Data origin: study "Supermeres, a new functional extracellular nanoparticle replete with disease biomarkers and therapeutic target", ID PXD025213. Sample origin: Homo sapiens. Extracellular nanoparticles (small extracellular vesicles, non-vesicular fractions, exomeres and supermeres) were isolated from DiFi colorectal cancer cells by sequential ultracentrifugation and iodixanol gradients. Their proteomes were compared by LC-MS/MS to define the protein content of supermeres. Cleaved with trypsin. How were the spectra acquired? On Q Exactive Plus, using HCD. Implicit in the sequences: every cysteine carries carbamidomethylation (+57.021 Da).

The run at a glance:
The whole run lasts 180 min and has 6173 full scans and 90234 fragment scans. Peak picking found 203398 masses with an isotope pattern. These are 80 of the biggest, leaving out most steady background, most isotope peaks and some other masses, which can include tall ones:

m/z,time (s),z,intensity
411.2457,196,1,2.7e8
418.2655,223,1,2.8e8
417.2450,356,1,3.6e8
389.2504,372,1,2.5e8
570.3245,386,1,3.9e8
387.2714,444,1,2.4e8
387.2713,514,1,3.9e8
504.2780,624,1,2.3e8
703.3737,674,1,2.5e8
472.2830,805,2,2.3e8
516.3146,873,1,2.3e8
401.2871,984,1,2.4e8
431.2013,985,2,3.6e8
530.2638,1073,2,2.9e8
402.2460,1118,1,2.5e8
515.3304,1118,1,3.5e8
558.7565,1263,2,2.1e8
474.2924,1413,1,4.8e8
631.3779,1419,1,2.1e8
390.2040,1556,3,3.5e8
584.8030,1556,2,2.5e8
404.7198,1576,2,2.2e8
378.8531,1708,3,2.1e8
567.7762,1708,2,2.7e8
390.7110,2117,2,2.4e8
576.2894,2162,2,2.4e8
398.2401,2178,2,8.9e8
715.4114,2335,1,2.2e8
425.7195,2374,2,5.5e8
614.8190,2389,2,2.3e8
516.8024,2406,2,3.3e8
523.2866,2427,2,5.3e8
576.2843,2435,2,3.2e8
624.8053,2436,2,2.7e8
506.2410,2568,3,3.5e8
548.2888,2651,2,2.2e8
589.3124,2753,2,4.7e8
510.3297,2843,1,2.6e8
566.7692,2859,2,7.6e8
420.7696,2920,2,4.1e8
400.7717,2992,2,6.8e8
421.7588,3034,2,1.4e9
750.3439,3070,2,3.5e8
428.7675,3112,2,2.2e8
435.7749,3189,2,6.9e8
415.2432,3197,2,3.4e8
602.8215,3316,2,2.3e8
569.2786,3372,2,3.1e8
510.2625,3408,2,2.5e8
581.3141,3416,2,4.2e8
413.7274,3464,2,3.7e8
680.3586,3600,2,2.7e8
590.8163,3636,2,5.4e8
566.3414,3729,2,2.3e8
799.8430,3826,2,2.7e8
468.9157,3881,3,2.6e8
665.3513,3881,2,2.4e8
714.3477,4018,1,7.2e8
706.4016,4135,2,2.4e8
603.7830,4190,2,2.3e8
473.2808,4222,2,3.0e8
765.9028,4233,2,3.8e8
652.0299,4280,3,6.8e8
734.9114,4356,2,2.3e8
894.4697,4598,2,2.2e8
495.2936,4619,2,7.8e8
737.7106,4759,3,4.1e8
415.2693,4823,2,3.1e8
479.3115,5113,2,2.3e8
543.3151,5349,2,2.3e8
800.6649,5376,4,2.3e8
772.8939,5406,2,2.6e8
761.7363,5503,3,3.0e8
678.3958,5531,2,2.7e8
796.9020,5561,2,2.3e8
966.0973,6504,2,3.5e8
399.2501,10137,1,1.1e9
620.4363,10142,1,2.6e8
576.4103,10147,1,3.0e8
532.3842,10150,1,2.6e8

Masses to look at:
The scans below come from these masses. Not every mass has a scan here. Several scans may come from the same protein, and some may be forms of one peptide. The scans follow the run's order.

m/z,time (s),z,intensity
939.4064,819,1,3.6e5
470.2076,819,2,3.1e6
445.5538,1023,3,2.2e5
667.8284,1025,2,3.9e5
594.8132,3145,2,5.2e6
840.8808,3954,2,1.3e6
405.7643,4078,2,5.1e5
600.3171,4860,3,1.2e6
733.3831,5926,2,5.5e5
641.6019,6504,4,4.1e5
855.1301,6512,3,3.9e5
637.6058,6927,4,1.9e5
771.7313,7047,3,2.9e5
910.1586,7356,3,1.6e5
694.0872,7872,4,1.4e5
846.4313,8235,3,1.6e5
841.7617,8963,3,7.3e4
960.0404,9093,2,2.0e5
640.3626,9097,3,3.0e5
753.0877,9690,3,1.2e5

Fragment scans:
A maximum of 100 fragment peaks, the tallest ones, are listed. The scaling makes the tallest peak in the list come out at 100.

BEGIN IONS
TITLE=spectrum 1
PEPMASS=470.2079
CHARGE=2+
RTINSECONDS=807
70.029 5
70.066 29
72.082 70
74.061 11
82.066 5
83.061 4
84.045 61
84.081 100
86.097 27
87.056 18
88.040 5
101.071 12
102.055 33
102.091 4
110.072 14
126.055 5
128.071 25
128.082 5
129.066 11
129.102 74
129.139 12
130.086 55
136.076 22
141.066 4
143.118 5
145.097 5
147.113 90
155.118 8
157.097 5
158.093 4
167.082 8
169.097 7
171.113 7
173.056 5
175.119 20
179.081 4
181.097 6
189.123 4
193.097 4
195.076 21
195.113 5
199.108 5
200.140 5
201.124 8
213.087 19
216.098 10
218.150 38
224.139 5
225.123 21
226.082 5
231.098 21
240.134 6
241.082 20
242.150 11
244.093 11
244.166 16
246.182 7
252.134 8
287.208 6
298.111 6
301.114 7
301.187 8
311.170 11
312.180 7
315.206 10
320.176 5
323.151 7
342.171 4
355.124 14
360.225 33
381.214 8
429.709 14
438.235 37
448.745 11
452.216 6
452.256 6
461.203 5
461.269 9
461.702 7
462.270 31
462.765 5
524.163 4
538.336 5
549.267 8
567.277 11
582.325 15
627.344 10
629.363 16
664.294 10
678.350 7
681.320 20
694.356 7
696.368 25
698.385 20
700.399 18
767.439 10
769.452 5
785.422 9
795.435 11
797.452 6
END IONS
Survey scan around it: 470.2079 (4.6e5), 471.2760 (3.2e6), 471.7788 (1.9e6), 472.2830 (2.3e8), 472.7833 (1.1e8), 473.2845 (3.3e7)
First choice: EENEGYAK, probability 99%
Fragment matches:
147.113: y(1)
218.150: y(2)
381.214: y(3)
438.235: y(4)
567.277: y(5)
681.320: y(6)
129.102: y(1)-H2O
130.086: y(1)-NH3
200.140: y(2)-H2O
201.124: y(2)-NH3
549.267: y(5)-H2O
664.294: y(6)-NH3
241.082: b(2)-H2O
355.124: b(3)-H2O
102.055: a(1)
231.098: a(2)
461.203: precursor-H2O(2+)
301.114: NEG internal
84.045: immonium E-H2O
84.081: immonium K-NH3
87.056: immonium N
136.076: immonium Y

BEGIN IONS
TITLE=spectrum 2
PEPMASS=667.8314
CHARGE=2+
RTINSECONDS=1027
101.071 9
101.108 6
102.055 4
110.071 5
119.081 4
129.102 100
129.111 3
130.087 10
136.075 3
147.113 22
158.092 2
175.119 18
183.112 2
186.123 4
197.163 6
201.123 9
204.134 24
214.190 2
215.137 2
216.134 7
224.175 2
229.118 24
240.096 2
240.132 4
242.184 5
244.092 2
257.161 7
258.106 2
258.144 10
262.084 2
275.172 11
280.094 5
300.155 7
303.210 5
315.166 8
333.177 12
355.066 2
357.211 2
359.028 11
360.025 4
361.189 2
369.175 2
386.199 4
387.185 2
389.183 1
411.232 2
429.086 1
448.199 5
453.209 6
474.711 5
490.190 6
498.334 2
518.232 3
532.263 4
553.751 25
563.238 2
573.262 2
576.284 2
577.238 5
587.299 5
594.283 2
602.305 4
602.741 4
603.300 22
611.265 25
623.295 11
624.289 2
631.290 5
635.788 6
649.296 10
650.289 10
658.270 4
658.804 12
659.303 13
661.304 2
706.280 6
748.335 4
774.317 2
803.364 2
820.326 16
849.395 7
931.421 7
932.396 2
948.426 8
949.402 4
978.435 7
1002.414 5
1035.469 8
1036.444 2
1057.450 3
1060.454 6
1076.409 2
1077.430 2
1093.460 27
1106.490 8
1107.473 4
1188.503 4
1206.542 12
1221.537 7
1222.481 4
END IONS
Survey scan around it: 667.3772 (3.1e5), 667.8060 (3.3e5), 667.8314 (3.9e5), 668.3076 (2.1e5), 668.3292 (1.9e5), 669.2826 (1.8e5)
First choice: KIDETSEQEQK, probability 99%
Fragment matches:
147.113: y(1)
275.172: y(2)
532.263: y(4)
661.304: y(5)
748.335: y(6)
849.395: y(7)
978.435: y(8)
1093.460: y(9)
1206.542: y(10)
242.184: b(2)
357.211: b(3)
587.299: b(5)
803.364: b(7)
931.421: b(8)
1060.454: b(9)
129.102: y(1)-H2O
130.087: y(1)-NH3
257.161: y(2)-H2O
258.144: y(2)-NH3
386.199: y(3)-H2O
387.185: y(3)-NH3
1076.409: y(9)-NH3
224.175: b(2)-H2O
101.108: a(1)
214.190: a(2)
658.804: precursor-H2O(2+)
659.303: precursor-NH3(2+)
101.071: immonium Q
102.055: immonium E
Another precursor seems to contribute: IDASKNEEDEGK, charge 2, m/z 667.81; its peaks: y(2) 204.134, b(2) 229.118, b(3) 300.155, y(4) 448.199, y(5) 577.238, y(6) 706.280, y(7) 820.326, y(8) 948.426, y(10) 1106.490

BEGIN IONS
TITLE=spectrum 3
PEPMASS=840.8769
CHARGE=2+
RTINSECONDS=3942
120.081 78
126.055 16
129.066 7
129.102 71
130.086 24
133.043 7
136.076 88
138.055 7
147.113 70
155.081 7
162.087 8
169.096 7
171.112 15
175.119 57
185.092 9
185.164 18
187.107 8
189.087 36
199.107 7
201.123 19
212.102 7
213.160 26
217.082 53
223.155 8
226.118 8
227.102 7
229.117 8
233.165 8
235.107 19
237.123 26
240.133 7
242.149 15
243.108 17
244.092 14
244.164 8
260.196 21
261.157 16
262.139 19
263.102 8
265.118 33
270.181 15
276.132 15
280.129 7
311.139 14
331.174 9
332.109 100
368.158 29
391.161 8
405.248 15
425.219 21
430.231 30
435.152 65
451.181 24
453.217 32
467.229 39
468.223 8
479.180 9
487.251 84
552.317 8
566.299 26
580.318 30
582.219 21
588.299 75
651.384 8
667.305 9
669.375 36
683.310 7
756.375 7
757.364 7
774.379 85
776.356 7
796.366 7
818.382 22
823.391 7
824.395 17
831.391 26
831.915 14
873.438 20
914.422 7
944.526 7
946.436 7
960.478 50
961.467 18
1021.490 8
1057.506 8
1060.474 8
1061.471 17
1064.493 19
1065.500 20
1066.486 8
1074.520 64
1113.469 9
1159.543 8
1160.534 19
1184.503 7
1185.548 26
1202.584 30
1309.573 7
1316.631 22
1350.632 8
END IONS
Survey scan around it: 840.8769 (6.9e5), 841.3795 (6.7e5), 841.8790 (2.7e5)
First choice: SEDFQNSVWTGPADK, probability 99%
Fragment matches:
147.113: y(1)
262.139: y(2)
430.231: y(4)
487.251: y(5)
588.299: y(6)
774.379: y(7)
873.438: y(8)
960.478: y(9)
1074.520: y(10)
1202.584: y(11)
217.082: b(2)
332.109: b(3)
479.180: b(4)
129.102: y(1)-H2O
130.086: y(1)-NH3
1185.548: y(11)-NH3
189.087: a(2)
451.181: a(4)
226.118: GPA internal
391.161: DFQ internal
120.081: immonium F

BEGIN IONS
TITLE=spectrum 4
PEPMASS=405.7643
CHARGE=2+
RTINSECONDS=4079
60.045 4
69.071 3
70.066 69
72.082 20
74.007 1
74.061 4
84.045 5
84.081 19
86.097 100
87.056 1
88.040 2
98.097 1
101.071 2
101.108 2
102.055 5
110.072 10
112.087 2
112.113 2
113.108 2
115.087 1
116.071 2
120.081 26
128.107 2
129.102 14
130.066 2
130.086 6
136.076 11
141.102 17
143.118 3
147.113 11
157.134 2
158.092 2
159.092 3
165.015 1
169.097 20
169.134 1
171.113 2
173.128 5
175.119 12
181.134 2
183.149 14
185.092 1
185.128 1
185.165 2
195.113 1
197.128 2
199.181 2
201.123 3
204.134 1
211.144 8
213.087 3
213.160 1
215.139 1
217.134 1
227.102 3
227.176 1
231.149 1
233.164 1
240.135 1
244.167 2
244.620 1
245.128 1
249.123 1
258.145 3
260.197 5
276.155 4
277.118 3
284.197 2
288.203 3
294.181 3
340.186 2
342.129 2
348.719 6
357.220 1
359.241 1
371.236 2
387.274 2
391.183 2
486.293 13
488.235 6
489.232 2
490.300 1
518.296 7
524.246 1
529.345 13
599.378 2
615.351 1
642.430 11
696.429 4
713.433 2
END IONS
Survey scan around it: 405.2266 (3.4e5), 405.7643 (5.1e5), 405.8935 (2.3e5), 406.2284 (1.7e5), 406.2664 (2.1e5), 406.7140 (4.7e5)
First choice: IPLPELK via the M+1 peak, probability 25%; or [Delta:H(2)C(2)]-AAIGLLAR, probability 15%; or APLQLLR, probability 5%
Fragment matches for the leading candidate:
147.113: y(1)
260.197: y(2)
486.293: y(4)
599.378: y(5)
696.429: y(6)
348.719: y(6)(2+)
211.144: b(2)
129.102: y(1)-H2O
130.086: y(1)-NH3
183.149: a(2)
227.102: PE internal
340.186: LPE internal
70.066: immonium P
84.045: immonium E-H2O
84.081: immonium K-NH3
86.097: immonium L/I
101.108: immonium K
102.055: immonium E

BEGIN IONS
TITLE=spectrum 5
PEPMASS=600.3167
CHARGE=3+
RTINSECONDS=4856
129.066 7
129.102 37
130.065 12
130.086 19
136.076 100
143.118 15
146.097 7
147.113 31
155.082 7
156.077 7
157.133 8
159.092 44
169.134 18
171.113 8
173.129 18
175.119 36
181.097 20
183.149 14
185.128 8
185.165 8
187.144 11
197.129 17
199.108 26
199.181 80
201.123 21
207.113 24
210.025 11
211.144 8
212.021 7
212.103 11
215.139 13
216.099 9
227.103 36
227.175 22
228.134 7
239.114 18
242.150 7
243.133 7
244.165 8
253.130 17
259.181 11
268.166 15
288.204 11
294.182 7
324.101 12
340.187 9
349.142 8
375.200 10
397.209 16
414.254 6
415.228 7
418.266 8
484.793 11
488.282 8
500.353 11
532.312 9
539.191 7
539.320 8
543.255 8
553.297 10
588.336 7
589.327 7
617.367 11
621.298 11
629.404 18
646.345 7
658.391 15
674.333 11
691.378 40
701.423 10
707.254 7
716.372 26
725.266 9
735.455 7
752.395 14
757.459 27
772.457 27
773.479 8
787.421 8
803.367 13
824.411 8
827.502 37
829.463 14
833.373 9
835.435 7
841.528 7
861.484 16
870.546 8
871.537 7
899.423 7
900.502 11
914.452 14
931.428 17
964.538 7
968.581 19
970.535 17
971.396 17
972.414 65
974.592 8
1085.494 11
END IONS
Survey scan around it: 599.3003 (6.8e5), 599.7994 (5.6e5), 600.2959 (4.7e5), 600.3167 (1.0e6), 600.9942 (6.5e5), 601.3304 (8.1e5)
First choice: RPDLYALAM[Oxidation]GYSGQLK, probability 90%
Fragment matches:
147.113: y(1)
532.312: y(5)
752.395: y(7)
899.423: y(8)
716.372: b(6)
829.463: b(7)
415.228: b(7)(2+)
900.502: b(8)
129.102: y(1)-H2O
130.086: y(1)-NH3
835.435: y(8)-CH4SO
136.076: immonium Y

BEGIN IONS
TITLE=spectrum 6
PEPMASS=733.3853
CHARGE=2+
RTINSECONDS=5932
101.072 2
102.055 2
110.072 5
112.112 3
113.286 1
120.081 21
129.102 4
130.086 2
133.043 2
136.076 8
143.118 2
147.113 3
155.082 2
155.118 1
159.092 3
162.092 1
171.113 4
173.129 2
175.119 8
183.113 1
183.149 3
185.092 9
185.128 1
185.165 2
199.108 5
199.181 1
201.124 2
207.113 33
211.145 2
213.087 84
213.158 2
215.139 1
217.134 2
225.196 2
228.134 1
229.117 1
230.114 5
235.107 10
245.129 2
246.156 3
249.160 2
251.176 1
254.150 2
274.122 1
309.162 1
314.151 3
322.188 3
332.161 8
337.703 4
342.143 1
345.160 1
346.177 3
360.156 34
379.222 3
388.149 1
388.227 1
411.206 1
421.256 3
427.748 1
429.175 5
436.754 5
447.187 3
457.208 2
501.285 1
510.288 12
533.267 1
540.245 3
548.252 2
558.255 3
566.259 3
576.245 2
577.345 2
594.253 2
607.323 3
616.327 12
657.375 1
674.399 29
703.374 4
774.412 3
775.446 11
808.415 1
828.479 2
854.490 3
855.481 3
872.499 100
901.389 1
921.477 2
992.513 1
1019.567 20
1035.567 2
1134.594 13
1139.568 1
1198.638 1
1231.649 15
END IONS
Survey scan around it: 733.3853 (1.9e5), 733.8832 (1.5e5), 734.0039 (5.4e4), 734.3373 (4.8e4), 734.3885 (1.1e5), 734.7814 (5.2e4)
First choice: SFPDFPTPGVVFR, probability 90%
Fragment matches:
175.119: y(1)
322.188: y(2)
421.256: y(3)
577.345: y(5)
674.399: y(6)
337.703: y(6)(2+)
775.446: y(7)
388.227: y(7)(2+)
872.499: y(8)
436.754: y(8)(2+)
1019.567: y(9)
510.288: y(9)(2+)
1134.594: y(10)
1231.649: y(11)
616.327: y(11)(2+)
235.107: b(2)
332.161: b(3)
447.187: b(4)
594.253: b(5)
657.375: y(6)-NH3
379.222: y(7)-H2O(2+)
854.490: y(8)-H2O
427.748: y(8)-H2O(2+)
501.285: y(9)-H2O(2+)
607.323: y(11)-H2O(2+)
314.151: b(3)-H2O
429.175: b(4)-H2O
576.245: b(5)-H2O
207.113: a(2)
566.259: a(5)
155.082: PG internal
171.113: PT-CO internal
185.092: PD-CO internal
199.108: PT internal
213.087: PD internal
217.134: FP-CO internal
245.129: FP internal
254.150: PGV internal
346.177: FPT internal
360.156: FPD internal
457.208: PDFP internal
558.255: PDFPT internal
120.081: immonium F

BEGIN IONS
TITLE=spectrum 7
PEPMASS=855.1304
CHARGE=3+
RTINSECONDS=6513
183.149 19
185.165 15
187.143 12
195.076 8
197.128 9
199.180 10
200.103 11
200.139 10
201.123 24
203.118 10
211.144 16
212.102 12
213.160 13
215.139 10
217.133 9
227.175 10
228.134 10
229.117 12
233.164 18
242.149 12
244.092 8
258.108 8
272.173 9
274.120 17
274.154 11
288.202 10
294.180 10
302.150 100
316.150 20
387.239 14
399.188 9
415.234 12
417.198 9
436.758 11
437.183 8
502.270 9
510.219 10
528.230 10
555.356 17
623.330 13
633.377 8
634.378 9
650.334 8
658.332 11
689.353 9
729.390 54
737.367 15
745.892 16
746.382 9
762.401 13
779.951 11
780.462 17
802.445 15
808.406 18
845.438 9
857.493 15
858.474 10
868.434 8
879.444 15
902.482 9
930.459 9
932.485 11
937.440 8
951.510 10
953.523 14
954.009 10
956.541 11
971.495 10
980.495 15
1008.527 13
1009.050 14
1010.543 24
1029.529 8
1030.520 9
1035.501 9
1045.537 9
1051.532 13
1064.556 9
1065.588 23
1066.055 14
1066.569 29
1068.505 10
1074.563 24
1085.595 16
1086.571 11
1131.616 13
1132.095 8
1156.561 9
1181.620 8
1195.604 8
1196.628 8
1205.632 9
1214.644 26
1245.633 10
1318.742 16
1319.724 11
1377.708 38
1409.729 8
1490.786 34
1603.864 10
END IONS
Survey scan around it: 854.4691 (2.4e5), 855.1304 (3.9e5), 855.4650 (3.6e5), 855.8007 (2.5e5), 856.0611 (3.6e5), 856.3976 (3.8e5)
First choice: LKDALLDHDLALPLCLLM[Oxidation]AQQR, probability 60%
Fragment matches:
502.270: y(4)
762.401: y(6)
1035.501: y(8)
1245.633: y(10)
623.330: y(10)(2+)
1205.632: b(11)
1318.742: b(12)

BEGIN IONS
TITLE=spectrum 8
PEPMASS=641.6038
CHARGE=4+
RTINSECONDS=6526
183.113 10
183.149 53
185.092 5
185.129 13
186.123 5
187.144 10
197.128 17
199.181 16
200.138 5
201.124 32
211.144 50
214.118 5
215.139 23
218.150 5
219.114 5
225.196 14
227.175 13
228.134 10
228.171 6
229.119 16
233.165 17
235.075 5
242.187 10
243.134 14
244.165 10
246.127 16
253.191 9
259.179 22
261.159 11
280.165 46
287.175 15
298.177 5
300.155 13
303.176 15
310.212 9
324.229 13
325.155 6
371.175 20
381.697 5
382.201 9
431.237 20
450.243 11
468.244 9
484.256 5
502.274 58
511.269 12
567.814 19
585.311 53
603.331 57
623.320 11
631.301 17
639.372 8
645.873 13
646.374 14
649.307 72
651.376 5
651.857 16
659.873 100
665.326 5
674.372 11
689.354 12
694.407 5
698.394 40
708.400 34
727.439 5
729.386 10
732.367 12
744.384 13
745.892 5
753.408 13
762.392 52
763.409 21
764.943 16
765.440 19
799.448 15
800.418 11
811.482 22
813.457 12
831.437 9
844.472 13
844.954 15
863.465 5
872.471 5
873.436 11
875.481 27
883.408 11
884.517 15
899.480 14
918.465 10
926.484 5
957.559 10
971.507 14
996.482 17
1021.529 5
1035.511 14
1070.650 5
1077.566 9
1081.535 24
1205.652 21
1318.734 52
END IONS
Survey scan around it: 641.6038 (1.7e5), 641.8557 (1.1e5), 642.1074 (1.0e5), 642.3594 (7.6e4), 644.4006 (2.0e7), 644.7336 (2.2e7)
First choice: LKDALLDHDLALPLCLLM[Oxidation]AQQR, probability 99%
Fragment matches:
303.176: y(2)
431.237: y(3)
502.274: y(4)
649.307: y(5)
325.155: y(5)(2+)
762.392: y(6)
381.697: y(6)(2+)
875.481: y(7)
1035.511: y(8)
623.320: y(10)(2+)
242.187: b(2)
1021.529: b(9)
511.269: b(9)(2+)
567.814: b(10)(2+)
1205.652: b(11)
603.331: b(11)(2+)
1318.734: b(12)
659.873: b(12)(2+)
708.400: b(13)(2+)
764.943: b(14)(2+)
844.954: b(15)(2+)
585.311: y(5)-CH4SO
698.394: y(6)-CH4SO
811.482: y(7)-CH4SO
971.507: y(8)-CH4SO
763.409: y(13)-NH3(2+)
300.155: DAL internal
324.229: LPL internal
371.175: PLC internal
484.256: LPLC internal
765.440: b(14)(2+) M+1

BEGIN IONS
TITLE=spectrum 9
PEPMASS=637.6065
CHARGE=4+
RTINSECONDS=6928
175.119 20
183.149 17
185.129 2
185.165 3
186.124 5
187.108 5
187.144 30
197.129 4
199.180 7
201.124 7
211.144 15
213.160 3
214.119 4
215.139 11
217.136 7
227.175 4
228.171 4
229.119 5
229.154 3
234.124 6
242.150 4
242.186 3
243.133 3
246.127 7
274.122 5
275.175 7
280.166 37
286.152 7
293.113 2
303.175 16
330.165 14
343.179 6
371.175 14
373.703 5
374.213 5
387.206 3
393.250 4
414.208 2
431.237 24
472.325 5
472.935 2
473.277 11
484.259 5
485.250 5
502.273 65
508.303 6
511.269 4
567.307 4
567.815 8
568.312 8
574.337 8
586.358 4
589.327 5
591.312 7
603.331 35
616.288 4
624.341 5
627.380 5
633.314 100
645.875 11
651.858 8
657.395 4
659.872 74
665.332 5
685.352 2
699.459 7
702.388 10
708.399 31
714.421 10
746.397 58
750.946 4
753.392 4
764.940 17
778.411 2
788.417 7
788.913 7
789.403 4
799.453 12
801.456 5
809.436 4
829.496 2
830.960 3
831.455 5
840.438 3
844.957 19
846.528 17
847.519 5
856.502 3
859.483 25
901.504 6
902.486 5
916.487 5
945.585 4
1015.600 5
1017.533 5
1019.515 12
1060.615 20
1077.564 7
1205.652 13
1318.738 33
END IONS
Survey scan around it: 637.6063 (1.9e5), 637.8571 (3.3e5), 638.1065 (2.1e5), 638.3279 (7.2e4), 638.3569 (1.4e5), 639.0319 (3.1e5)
Against scan 8, the neutral mass is about 15.99 Da lighter. The peaks in common include that scan's b(12), b(12)(2+), b(13)(2+), b(14)(2+), b(15)(2+), y(2), y(3) and y(4). Shifted by that mass, divided by the ion's charge: scan 8's y(5) to 633.314, y(6) to 746.397, y(6)(2+) to 373.703, y(7) to 859.483, y(8) to 1019.515.
First choice: LKDALLDHDLALPLCLLMAQQR, probability 99%
Fragment matches:
175.119: y(1)
303.175: y(2)
431.237: y(3)
502.273: y(4)
633.314: y(5)
746.397: y(6)
373.703: y(6)(2+)
859.483: y(7)
1019.515: y(8)
242.186: b(2)
511.269: b(9)(2+)
567.815: b(10)(2+)
1205.652: b(11)
603.331: b(11)(2+)
1318.738: b(12)
659.872: b(12)(2+)
708.399: b(13)(2+)
764.940: b(14)(2+)
844.957: b(15)(2+)
901.504: b(16)(2+)
286.152: y(2)-NH3
414.208: y(3)-NH3
484.259: y(4)-H2O
485.250: y(4)-NH3
616.288: y(5)-NH3
183.149: LP-CO internal
185.129: AL internal
199.180: LL-CO internal
201.124: LD-CO internal
211.144: LP internal
227.175: LL internal
229.119: LD internal
246.127: LC-CO internal
274.122: LC internal
371.175: PLC internal
387.206: LCL internal
568.312: b(10)(2+) M+1

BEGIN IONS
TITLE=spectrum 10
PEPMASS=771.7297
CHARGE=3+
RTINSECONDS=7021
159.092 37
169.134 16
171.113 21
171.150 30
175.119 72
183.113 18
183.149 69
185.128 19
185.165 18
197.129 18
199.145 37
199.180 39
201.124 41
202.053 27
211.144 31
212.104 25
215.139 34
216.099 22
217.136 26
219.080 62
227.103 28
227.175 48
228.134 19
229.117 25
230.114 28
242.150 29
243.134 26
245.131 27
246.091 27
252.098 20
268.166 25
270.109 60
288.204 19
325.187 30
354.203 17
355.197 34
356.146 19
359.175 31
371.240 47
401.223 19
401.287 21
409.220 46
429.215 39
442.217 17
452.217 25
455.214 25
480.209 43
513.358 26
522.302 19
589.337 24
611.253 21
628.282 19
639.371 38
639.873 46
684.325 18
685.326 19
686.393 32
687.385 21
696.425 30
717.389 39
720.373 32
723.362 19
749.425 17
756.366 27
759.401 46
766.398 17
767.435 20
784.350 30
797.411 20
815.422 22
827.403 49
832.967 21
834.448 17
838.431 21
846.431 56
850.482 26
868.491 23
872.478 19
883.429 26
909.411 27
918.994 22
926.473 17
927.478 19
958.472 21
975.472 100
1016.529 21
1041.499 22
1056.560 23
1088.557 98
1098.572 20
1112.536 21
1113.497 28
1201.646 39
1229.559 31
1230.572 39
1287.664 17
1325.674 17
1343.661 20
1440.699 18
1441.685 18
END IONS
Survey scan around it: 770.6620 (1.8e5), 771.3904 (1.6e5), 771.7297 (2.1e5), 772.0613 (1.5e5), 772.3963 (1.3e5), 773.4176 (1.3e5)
First choice: AM[Oxidation]PLPEEVTQILEENSDLIR, probability 99%
Fragment matches:
175.119: y(1)
288.204: y(2)
401.287: y(3)
717.389: y(6)
846.431: y(7)
975.472: y(8)
1088.557: y(9)
1201.646: y(10)
219.080: b(2)
429.215: b(4)
784.350: b(7)
883.429: b(8)
1112.536: b(10)
401.223: a(4)
356.146: PEE internal
455.214: PEEV internal
684.325: PEEVTQ internal

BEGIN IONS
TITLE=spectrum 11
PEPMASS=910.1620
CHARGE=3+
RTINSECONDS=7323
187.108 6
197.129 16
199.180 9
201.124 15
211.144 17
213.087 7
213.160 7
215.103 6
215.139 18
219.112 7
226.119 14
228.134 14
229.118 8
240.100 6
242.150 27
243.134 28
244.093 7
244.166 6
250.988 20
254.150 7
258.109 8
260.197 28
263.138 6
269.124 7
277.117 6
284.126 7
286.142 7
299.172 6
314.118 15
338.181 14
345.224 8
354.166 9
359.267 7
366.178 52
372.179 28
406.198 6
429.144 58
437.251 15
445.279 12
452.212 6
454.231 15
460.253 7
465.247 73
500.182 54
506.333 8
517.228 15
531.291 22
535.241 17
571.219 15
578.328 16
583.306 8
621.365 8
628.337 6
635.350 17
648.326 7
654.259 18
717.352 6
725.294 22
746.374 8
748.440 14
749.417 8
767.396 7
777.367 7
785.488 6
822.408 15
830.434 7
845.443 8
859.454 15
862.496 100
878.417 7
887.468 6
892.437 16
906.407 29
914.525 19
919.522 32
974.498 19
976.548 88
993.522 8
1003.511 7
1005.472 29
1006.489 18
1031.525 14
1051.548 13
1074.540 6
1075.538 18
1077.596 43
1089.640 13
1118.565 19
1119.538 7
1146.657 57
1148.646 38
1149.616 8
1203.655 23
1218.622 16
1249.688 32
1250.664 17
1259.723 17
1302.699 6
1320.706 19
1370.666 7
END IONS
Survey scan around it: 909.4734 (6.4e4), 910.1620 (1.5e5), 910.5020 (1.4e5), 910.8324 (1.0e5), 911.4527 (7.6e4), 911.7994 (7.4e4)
First choice: ELEYLEEVPPGNVLGIGGLQDFVLK, probability 99%
Fragment matches:
260.197: y(2)
359.267: y(3)
506.333: y(4)
621.365: y(5)
749.417: y(6)
862.496: y(7)
919.522: y(8)
976.548: y(9)
1089.640: y(10)
1146.657: y(11)
1259.723: y(12)
243.134: b(2)
372.179: b(3)
535.241: b(4)
648.326: b(5)
777.367: b(6)
906.407: b(7)
1005.472: b(8)
1370.666: b(12)
354.166: b(3)-H2O
517.228: b(4)-H2O
215.139: a(2)
878.417: a(7)
228.134: GIG internal
269.124: PGN internal
299.172: GLQ internal
366.178: PPGN internal
406.198: LEY internal
465.247: PPGNV internal
578.328: PPGNVL internal

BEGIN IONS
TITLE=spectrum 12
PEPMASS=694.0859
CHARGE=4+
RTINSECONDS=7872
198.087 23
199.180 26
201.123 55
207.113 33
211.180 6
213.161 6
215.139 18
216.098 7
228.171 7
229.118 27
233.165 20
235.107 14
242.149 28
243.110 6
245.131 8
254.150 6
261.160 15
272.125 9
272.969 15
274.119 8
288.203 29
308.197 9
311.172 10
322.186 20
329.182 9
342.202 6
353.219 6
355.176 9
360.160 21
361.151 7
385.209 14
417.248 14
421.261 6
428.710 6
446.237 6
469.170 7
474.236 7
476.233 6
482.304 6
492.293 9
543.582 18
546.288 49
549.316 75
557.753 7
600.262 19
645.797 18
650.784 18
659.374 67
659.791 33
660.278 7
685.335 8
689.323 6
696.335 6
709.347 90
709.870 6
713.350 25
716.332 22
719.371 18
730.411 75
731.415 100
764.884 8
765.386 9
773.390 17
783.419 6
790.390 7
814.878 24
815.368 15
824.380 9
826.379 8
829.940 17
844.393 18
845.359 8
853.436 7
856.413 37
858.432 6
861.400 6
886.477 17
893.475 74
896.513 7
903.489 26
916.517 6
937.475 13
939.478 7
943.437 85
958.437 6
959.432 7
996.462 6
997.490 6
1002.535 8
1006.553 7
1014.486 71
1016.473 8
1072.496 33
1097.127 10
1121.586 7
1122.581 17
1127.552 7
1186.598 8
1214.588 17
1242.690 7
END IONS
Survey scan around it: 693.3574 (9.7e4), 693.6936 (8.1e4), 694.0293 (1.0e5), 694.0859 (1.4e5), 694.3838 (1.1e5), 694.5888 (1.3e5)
First choice: M[Oxidation]KHDDTTISSWLQSLASFCGAVFR, probability 99%
Fragment matches:
322.186: y(2)
421.261: y(3)
492.293: y(4)
549.316: y(5)
709.347: y(6)
355.176: y(6)(2+)
856.413: y(7)
428.710: y(7)(2+)
943.437: y(8)
1014.486: y(9)
1127.552: y(10)
1214.588: y(11)
845.359: b(7)
958.437: b(8)
659.791: b(11)(2+)
716.332: b(12)(2+)
996.462: y(9)-H2O
719.371: y(13)-H2O(2+)
557.753: b(10)-H2O(2+)
650.784: b(11)-H2O(2+)
814.878: b(14)-H2O(2+)
815.368: b(14)-NH3(2+)
311.172: LQS-H2O internal
329.182: LQS internal
361.151: SSW internal
469.170: HDDT internal
474.236: ISSW internal
959.432: b(8) M+1
Another precursor seems to contribute: GAGGEDLIMLDIYAIEELR, charge 3, m/z 693.35; its peaks: b(4) 243.110, y(2) 288.203, y(3) 417.248, y(4) 546.288, b(7) 600.262, y(5) 659.374, b(8) 713.350, y(6) 730.411, y(7) 893.475, y(8) 1006.553, b(11) 1072.496, y(9) 1121.586

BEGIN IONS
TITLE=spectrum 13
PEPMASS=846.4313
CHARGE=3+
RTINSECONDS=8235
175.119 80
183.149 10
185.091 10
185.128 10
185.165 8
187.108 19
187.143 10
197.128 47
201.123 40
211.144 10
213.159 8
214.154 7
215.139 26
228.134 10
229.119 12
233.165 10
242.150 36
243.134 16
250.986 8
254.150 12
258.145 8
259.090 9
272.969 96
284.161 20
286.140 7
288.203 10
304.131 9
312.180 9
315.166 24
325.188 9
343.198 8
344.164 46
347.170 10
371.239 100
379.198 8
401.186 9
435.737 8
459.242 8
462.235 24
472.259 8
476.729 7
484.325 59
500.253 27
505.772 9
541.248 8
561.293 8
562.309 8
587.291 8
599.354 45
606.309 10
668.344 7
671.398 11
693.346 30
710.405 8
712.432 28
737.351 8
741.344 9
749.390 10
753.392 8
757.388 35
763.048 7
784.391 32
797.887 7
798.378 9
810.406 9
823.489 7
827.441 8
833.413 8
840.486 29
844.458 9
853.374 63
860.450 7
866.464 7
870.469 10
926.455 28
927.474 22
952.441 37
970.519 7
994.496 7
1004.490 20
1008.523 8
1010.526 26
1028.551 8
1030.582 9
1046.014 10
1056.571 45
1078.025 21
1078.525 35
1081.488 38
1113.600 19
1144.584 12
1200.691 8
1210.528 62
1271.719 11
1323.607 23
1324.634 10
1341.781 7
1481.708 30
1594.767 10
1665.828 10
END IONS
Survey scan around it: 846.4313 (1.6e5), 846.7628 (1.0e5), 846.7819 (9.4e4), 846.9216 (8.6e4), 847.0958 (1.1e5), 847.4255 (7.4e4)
First choice: SVPVM[Oxidation]GVSVALGTIEEVCSFFHR, probability 99%
Fragment matches:
175.119: y(1)
312.180: y(2)
459.242: y(3)
606.309: y(4)
693.346: y(5)
347.170: y(5)(2+)
853.374: y(6)
952.441: y(7)
476.729: y(7)(2+)
1081.488: y(8)
541.248: y(8)(2+)
1210.528: y(9)
1323.607: y(10)
1481.708: y(12)
741.344: y(12)(2+)
1594.767: y(13)
797.887: y(13)(2+)
1665.828: y(14)
833.413: y(14)(2+)
926.455: y(16)(2+)
1004.490: y(18)(2+)
1078.025: y(19)(2+)
784.391: y(21)(3+)
187.108: b(2)
284.161: b(3)
587.291: b(6)
1056.571: b(11)
1113.600: b(12)
1046.014: y(19)-CH4SO(2+)
668.344: b(7)-H2O
242.150: ALG internal
258.145: SVA internal
304.131: VM[Oxidation]G internal
343.198: GVSV internal
344.164: PVM[Oxidation] internal
401.186: PVM[Oxidation]G internal
500.253: PVM[Oxidation]GV internal
1078.525: y(19)(2+) M+1

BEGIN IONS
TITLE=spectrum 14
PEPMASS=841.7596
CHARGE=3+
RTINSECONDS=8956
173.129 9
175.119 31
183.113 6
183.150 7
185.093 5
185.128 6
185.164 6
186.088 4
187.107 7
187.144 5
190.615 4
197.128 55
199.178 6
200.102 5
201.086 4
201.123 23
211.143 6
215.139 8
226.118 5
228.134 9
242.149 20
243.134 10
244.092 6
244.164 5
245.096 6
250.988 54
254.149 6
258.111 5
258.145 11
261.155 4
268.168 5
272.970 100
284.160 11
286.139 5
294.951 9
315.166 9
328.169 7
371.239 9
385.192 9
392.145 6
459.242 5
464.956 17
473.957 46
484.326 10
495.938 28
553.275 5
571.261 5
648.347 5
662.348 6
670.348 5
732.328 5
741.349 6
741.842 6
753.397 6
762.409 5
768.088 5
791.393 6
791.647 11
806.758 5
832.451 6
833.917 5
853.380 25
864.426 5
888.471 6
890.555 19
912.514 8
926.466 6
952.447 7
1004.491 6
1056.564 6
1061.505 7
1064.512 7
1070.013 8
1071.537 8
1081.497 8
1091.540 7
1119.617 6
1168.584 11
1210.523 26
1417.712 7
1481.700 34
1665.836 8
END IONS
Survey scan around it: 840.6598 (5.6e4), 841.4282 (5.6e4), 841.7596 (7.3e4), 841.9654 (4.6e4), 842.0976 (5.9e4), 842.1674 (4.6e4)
First choice: SVPVMGVSVALGTIEEVCSFFHR via the M+2 peak, probability 99%
Fragment matches:
175.119: y(1)
459.242: y(3)
853.380: y(6)
952.447: y(7)
1081.497: y(8)
1210.523: y(9)
1481.700: y(12)
741.349: y(12)(2+)
1665.836: y(14)
926.466: y(16)(2+)
1004.491: y(18)(2+)
1070.013: y(19)(2+)
187.107: b(2)
284.160: b(3)
670.348: b(7)
732.328: y(12)-H2O(2+)
1061.505: y(19)-NH3(2+)
553.275: b(6)-H2O
242.149: ALG internal
258.145: SVA internal
328.169: PVM internal
385.192: PVMG internal

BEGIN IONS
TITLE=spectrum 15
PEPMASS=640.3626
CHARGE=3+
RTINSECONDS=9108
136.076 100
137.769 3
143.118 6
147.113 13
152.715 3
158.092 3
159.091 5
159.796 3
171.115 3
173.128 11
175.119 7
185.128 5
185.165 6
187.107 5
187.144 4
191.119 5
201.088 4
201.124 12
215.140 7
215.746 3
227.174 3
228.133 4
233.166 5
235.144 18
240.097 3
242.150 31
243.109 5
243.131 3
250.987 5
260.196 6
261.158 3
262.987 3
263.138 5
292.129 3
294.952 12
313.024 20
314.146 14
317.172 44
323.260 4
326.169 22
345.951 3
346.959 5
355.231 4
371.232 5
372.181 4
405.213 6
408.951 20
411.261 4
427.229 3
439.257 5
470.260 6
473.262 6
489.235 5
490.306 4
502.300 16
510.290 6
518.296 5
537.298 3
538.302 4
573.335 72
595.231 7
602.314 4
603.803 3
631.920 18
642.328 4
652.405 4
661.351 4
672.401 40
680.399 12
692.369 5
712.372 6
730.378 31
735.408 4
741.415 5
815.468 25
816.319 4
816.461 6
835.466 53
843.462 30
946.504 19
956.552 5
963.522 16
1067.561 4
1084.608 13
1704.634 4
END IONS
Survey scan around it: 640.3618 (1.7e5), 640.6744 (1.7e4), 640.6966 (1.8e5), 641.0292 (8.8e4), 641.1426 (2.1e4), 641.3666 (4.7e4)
First choice: YPIDLAGLLQYVANQLK, probability 99%
Fragment matches:
147.113: y(1)
260.196: y(2)
502.300: y(4)
573.335: y(5)
672.401: y(6)
835.466: y(7)
963.522: y(8)
489.235: b(4)
602.314: b(5)
730.378: b(7)
843.462: b(8)
956.552: b(9)
1084.608: b(10)
371.232: y(3)-NH3
946.504: y(8)-NH3
243.109: b(2)-H2O
712.372: b(7)-H2O
1067.561: b(10)-NH3
815.468: a(8)
143.118: GL-CO internal
171.115: GL internal
185.128: LA internal
227.174: LL internal
235.144: YV-CO internal
242.150: LQ internal
263.138: YV internal
292.129: QY internal
314.146: ANQ internal
326.169: PID internal
355.231: LLQ internal
405.213: LQY internal
427.229: ANQL internal
439.257: PIDL internal
510.290: PIDLA internal
518.296: LLQY internal
136.076: immonium Y

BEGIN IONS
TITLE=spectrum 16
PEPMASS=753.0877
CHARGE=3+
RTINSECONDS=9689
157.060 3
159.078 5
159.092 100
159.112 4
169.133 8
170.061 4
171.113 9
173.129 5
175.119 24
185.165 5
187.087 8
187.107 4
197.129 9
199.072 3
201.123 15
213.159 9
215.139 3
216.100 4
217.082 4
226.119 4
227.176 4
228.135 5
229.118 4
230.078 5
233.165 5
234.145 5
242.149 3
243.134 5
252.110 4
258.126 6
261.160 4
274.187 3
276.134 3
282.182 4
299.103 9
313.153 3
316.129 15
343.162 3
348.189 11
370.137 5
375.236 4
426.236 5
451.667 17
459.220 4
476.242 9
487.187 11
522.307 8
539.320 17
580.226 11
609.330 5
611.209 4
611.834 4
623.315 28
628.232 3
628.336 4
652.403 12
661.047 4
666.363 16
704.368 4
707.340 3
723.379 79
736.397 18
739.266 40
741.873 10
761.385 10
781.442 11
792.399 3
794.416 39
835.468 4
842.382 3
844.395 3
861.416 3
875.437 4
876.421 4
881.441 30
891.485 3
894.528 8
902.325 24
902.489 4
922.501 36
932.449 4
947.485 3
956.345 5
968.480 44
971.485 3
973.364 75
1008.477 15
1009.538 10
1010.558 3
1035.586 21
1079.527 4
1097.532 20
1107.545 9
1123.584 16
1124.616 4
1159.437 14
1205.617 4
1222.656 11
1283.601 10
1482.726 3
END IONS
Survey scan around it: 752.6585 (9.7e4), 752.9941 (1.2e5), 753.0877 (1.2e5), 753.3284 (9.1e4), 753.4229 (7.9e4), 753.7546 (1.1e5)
First choice: SPQLLLELDNVISVLFQNSK, probability 98%
Fragment matches:
234.145: y(2)
348.189: y(3)
476.242: y(4)
623.315: y(5)
736.397: y(6)
835.468: y(7)
922.501: y(8)
1035.586: y(9)
313.153: b(3)
426.236: b(4)
539.320: b(5)
652.403: b(6)
781.442: b(7)
894.528: b(8)
1123.584: b(10)
1222.656: b(11)
459.220: y(4)-NH3
794.416: y(14)-H2O(2+)
343.162: LDN internal

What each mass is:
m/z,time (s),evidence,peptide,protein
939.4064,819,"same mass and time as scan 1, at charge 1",EENEGYAK,THOC2
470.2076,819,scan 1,EENEGYAK,THOC2
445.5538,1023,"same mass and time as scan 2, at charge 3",KIDETSEQEQK,THAP12
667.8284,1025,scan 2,KIDETSEQEQK,THAP12
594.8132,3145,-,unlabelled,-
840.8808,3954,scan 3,SEDFQNSVWTGPADK,EFL1
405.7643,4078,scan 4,IPLPELK via the M+1 peak (only a guess),-
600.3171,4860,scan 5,RPDLYALAM[Oxidation]GYSGQLK,THOC2
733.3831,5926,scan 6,SFPDFPTPGVVFR,APRT
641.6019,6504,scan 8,LKDALLDHDLALPLCLLM[Oxidation]AQQR,THOC2
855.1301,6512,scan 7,LKDALLDHDLALPLCLLM[Oxidation]AQQR (uncertain),"THOC2, if the peptide is right"
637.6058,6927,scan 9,LKDALLDHDLALPLCLLMAQQR,THOC2
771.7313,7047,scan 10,AM[Oxidation]PLPEEVTQILEENSDLIR,EFL1
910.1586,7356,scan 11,ELEYLEEVPPGNVLGIGGLQDFVLK,EFL1
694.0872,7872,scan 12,M[Oxidation]KHDDTTISSWLQSLASFCGAVFR,THOC2
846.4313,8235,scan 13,SVPVM[Oxidation]GVSVALGTIEEVCSFFHR,THAP12
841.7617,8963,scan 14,SVPVMGVSVALGTIEEVCSFFHR via the M+2 peak,THAP12
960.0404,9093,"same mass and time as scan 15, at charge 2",YPIDLAGLLQYVANQLK,THOC2
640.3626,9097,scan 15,YPIDLAGLLQYVANQLK,THOC2
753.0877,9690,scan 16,SPQLLLELDNVISVLFQNSK,THAP12

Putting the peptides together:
- Scans 1, 5, 8, 9, 12 and 15: 5 peptides of THO complex subunit 2 (THOC2, Q8NI27). These scans cover residues 167-174, 628-651, 653-669, 729-750 and 1159-1174 of its 1593 residues. Scan 7 may belong here too.
- Scans 2, 13, 14 and 16: 3 peptides of 52 kDa repressor of the inhibitor of the protein kinase (THAP12, O43422). These scans cover residues 118-128 and 371-413 of its 761 residues.
- Scans 3, 10 and 11: 3 peptides of Elongation factor-like GTPase 1 (EFL1, Q7Z2Z2). These scans cover residues 570-594, 755-774 and 840-854 of its 1120 residues.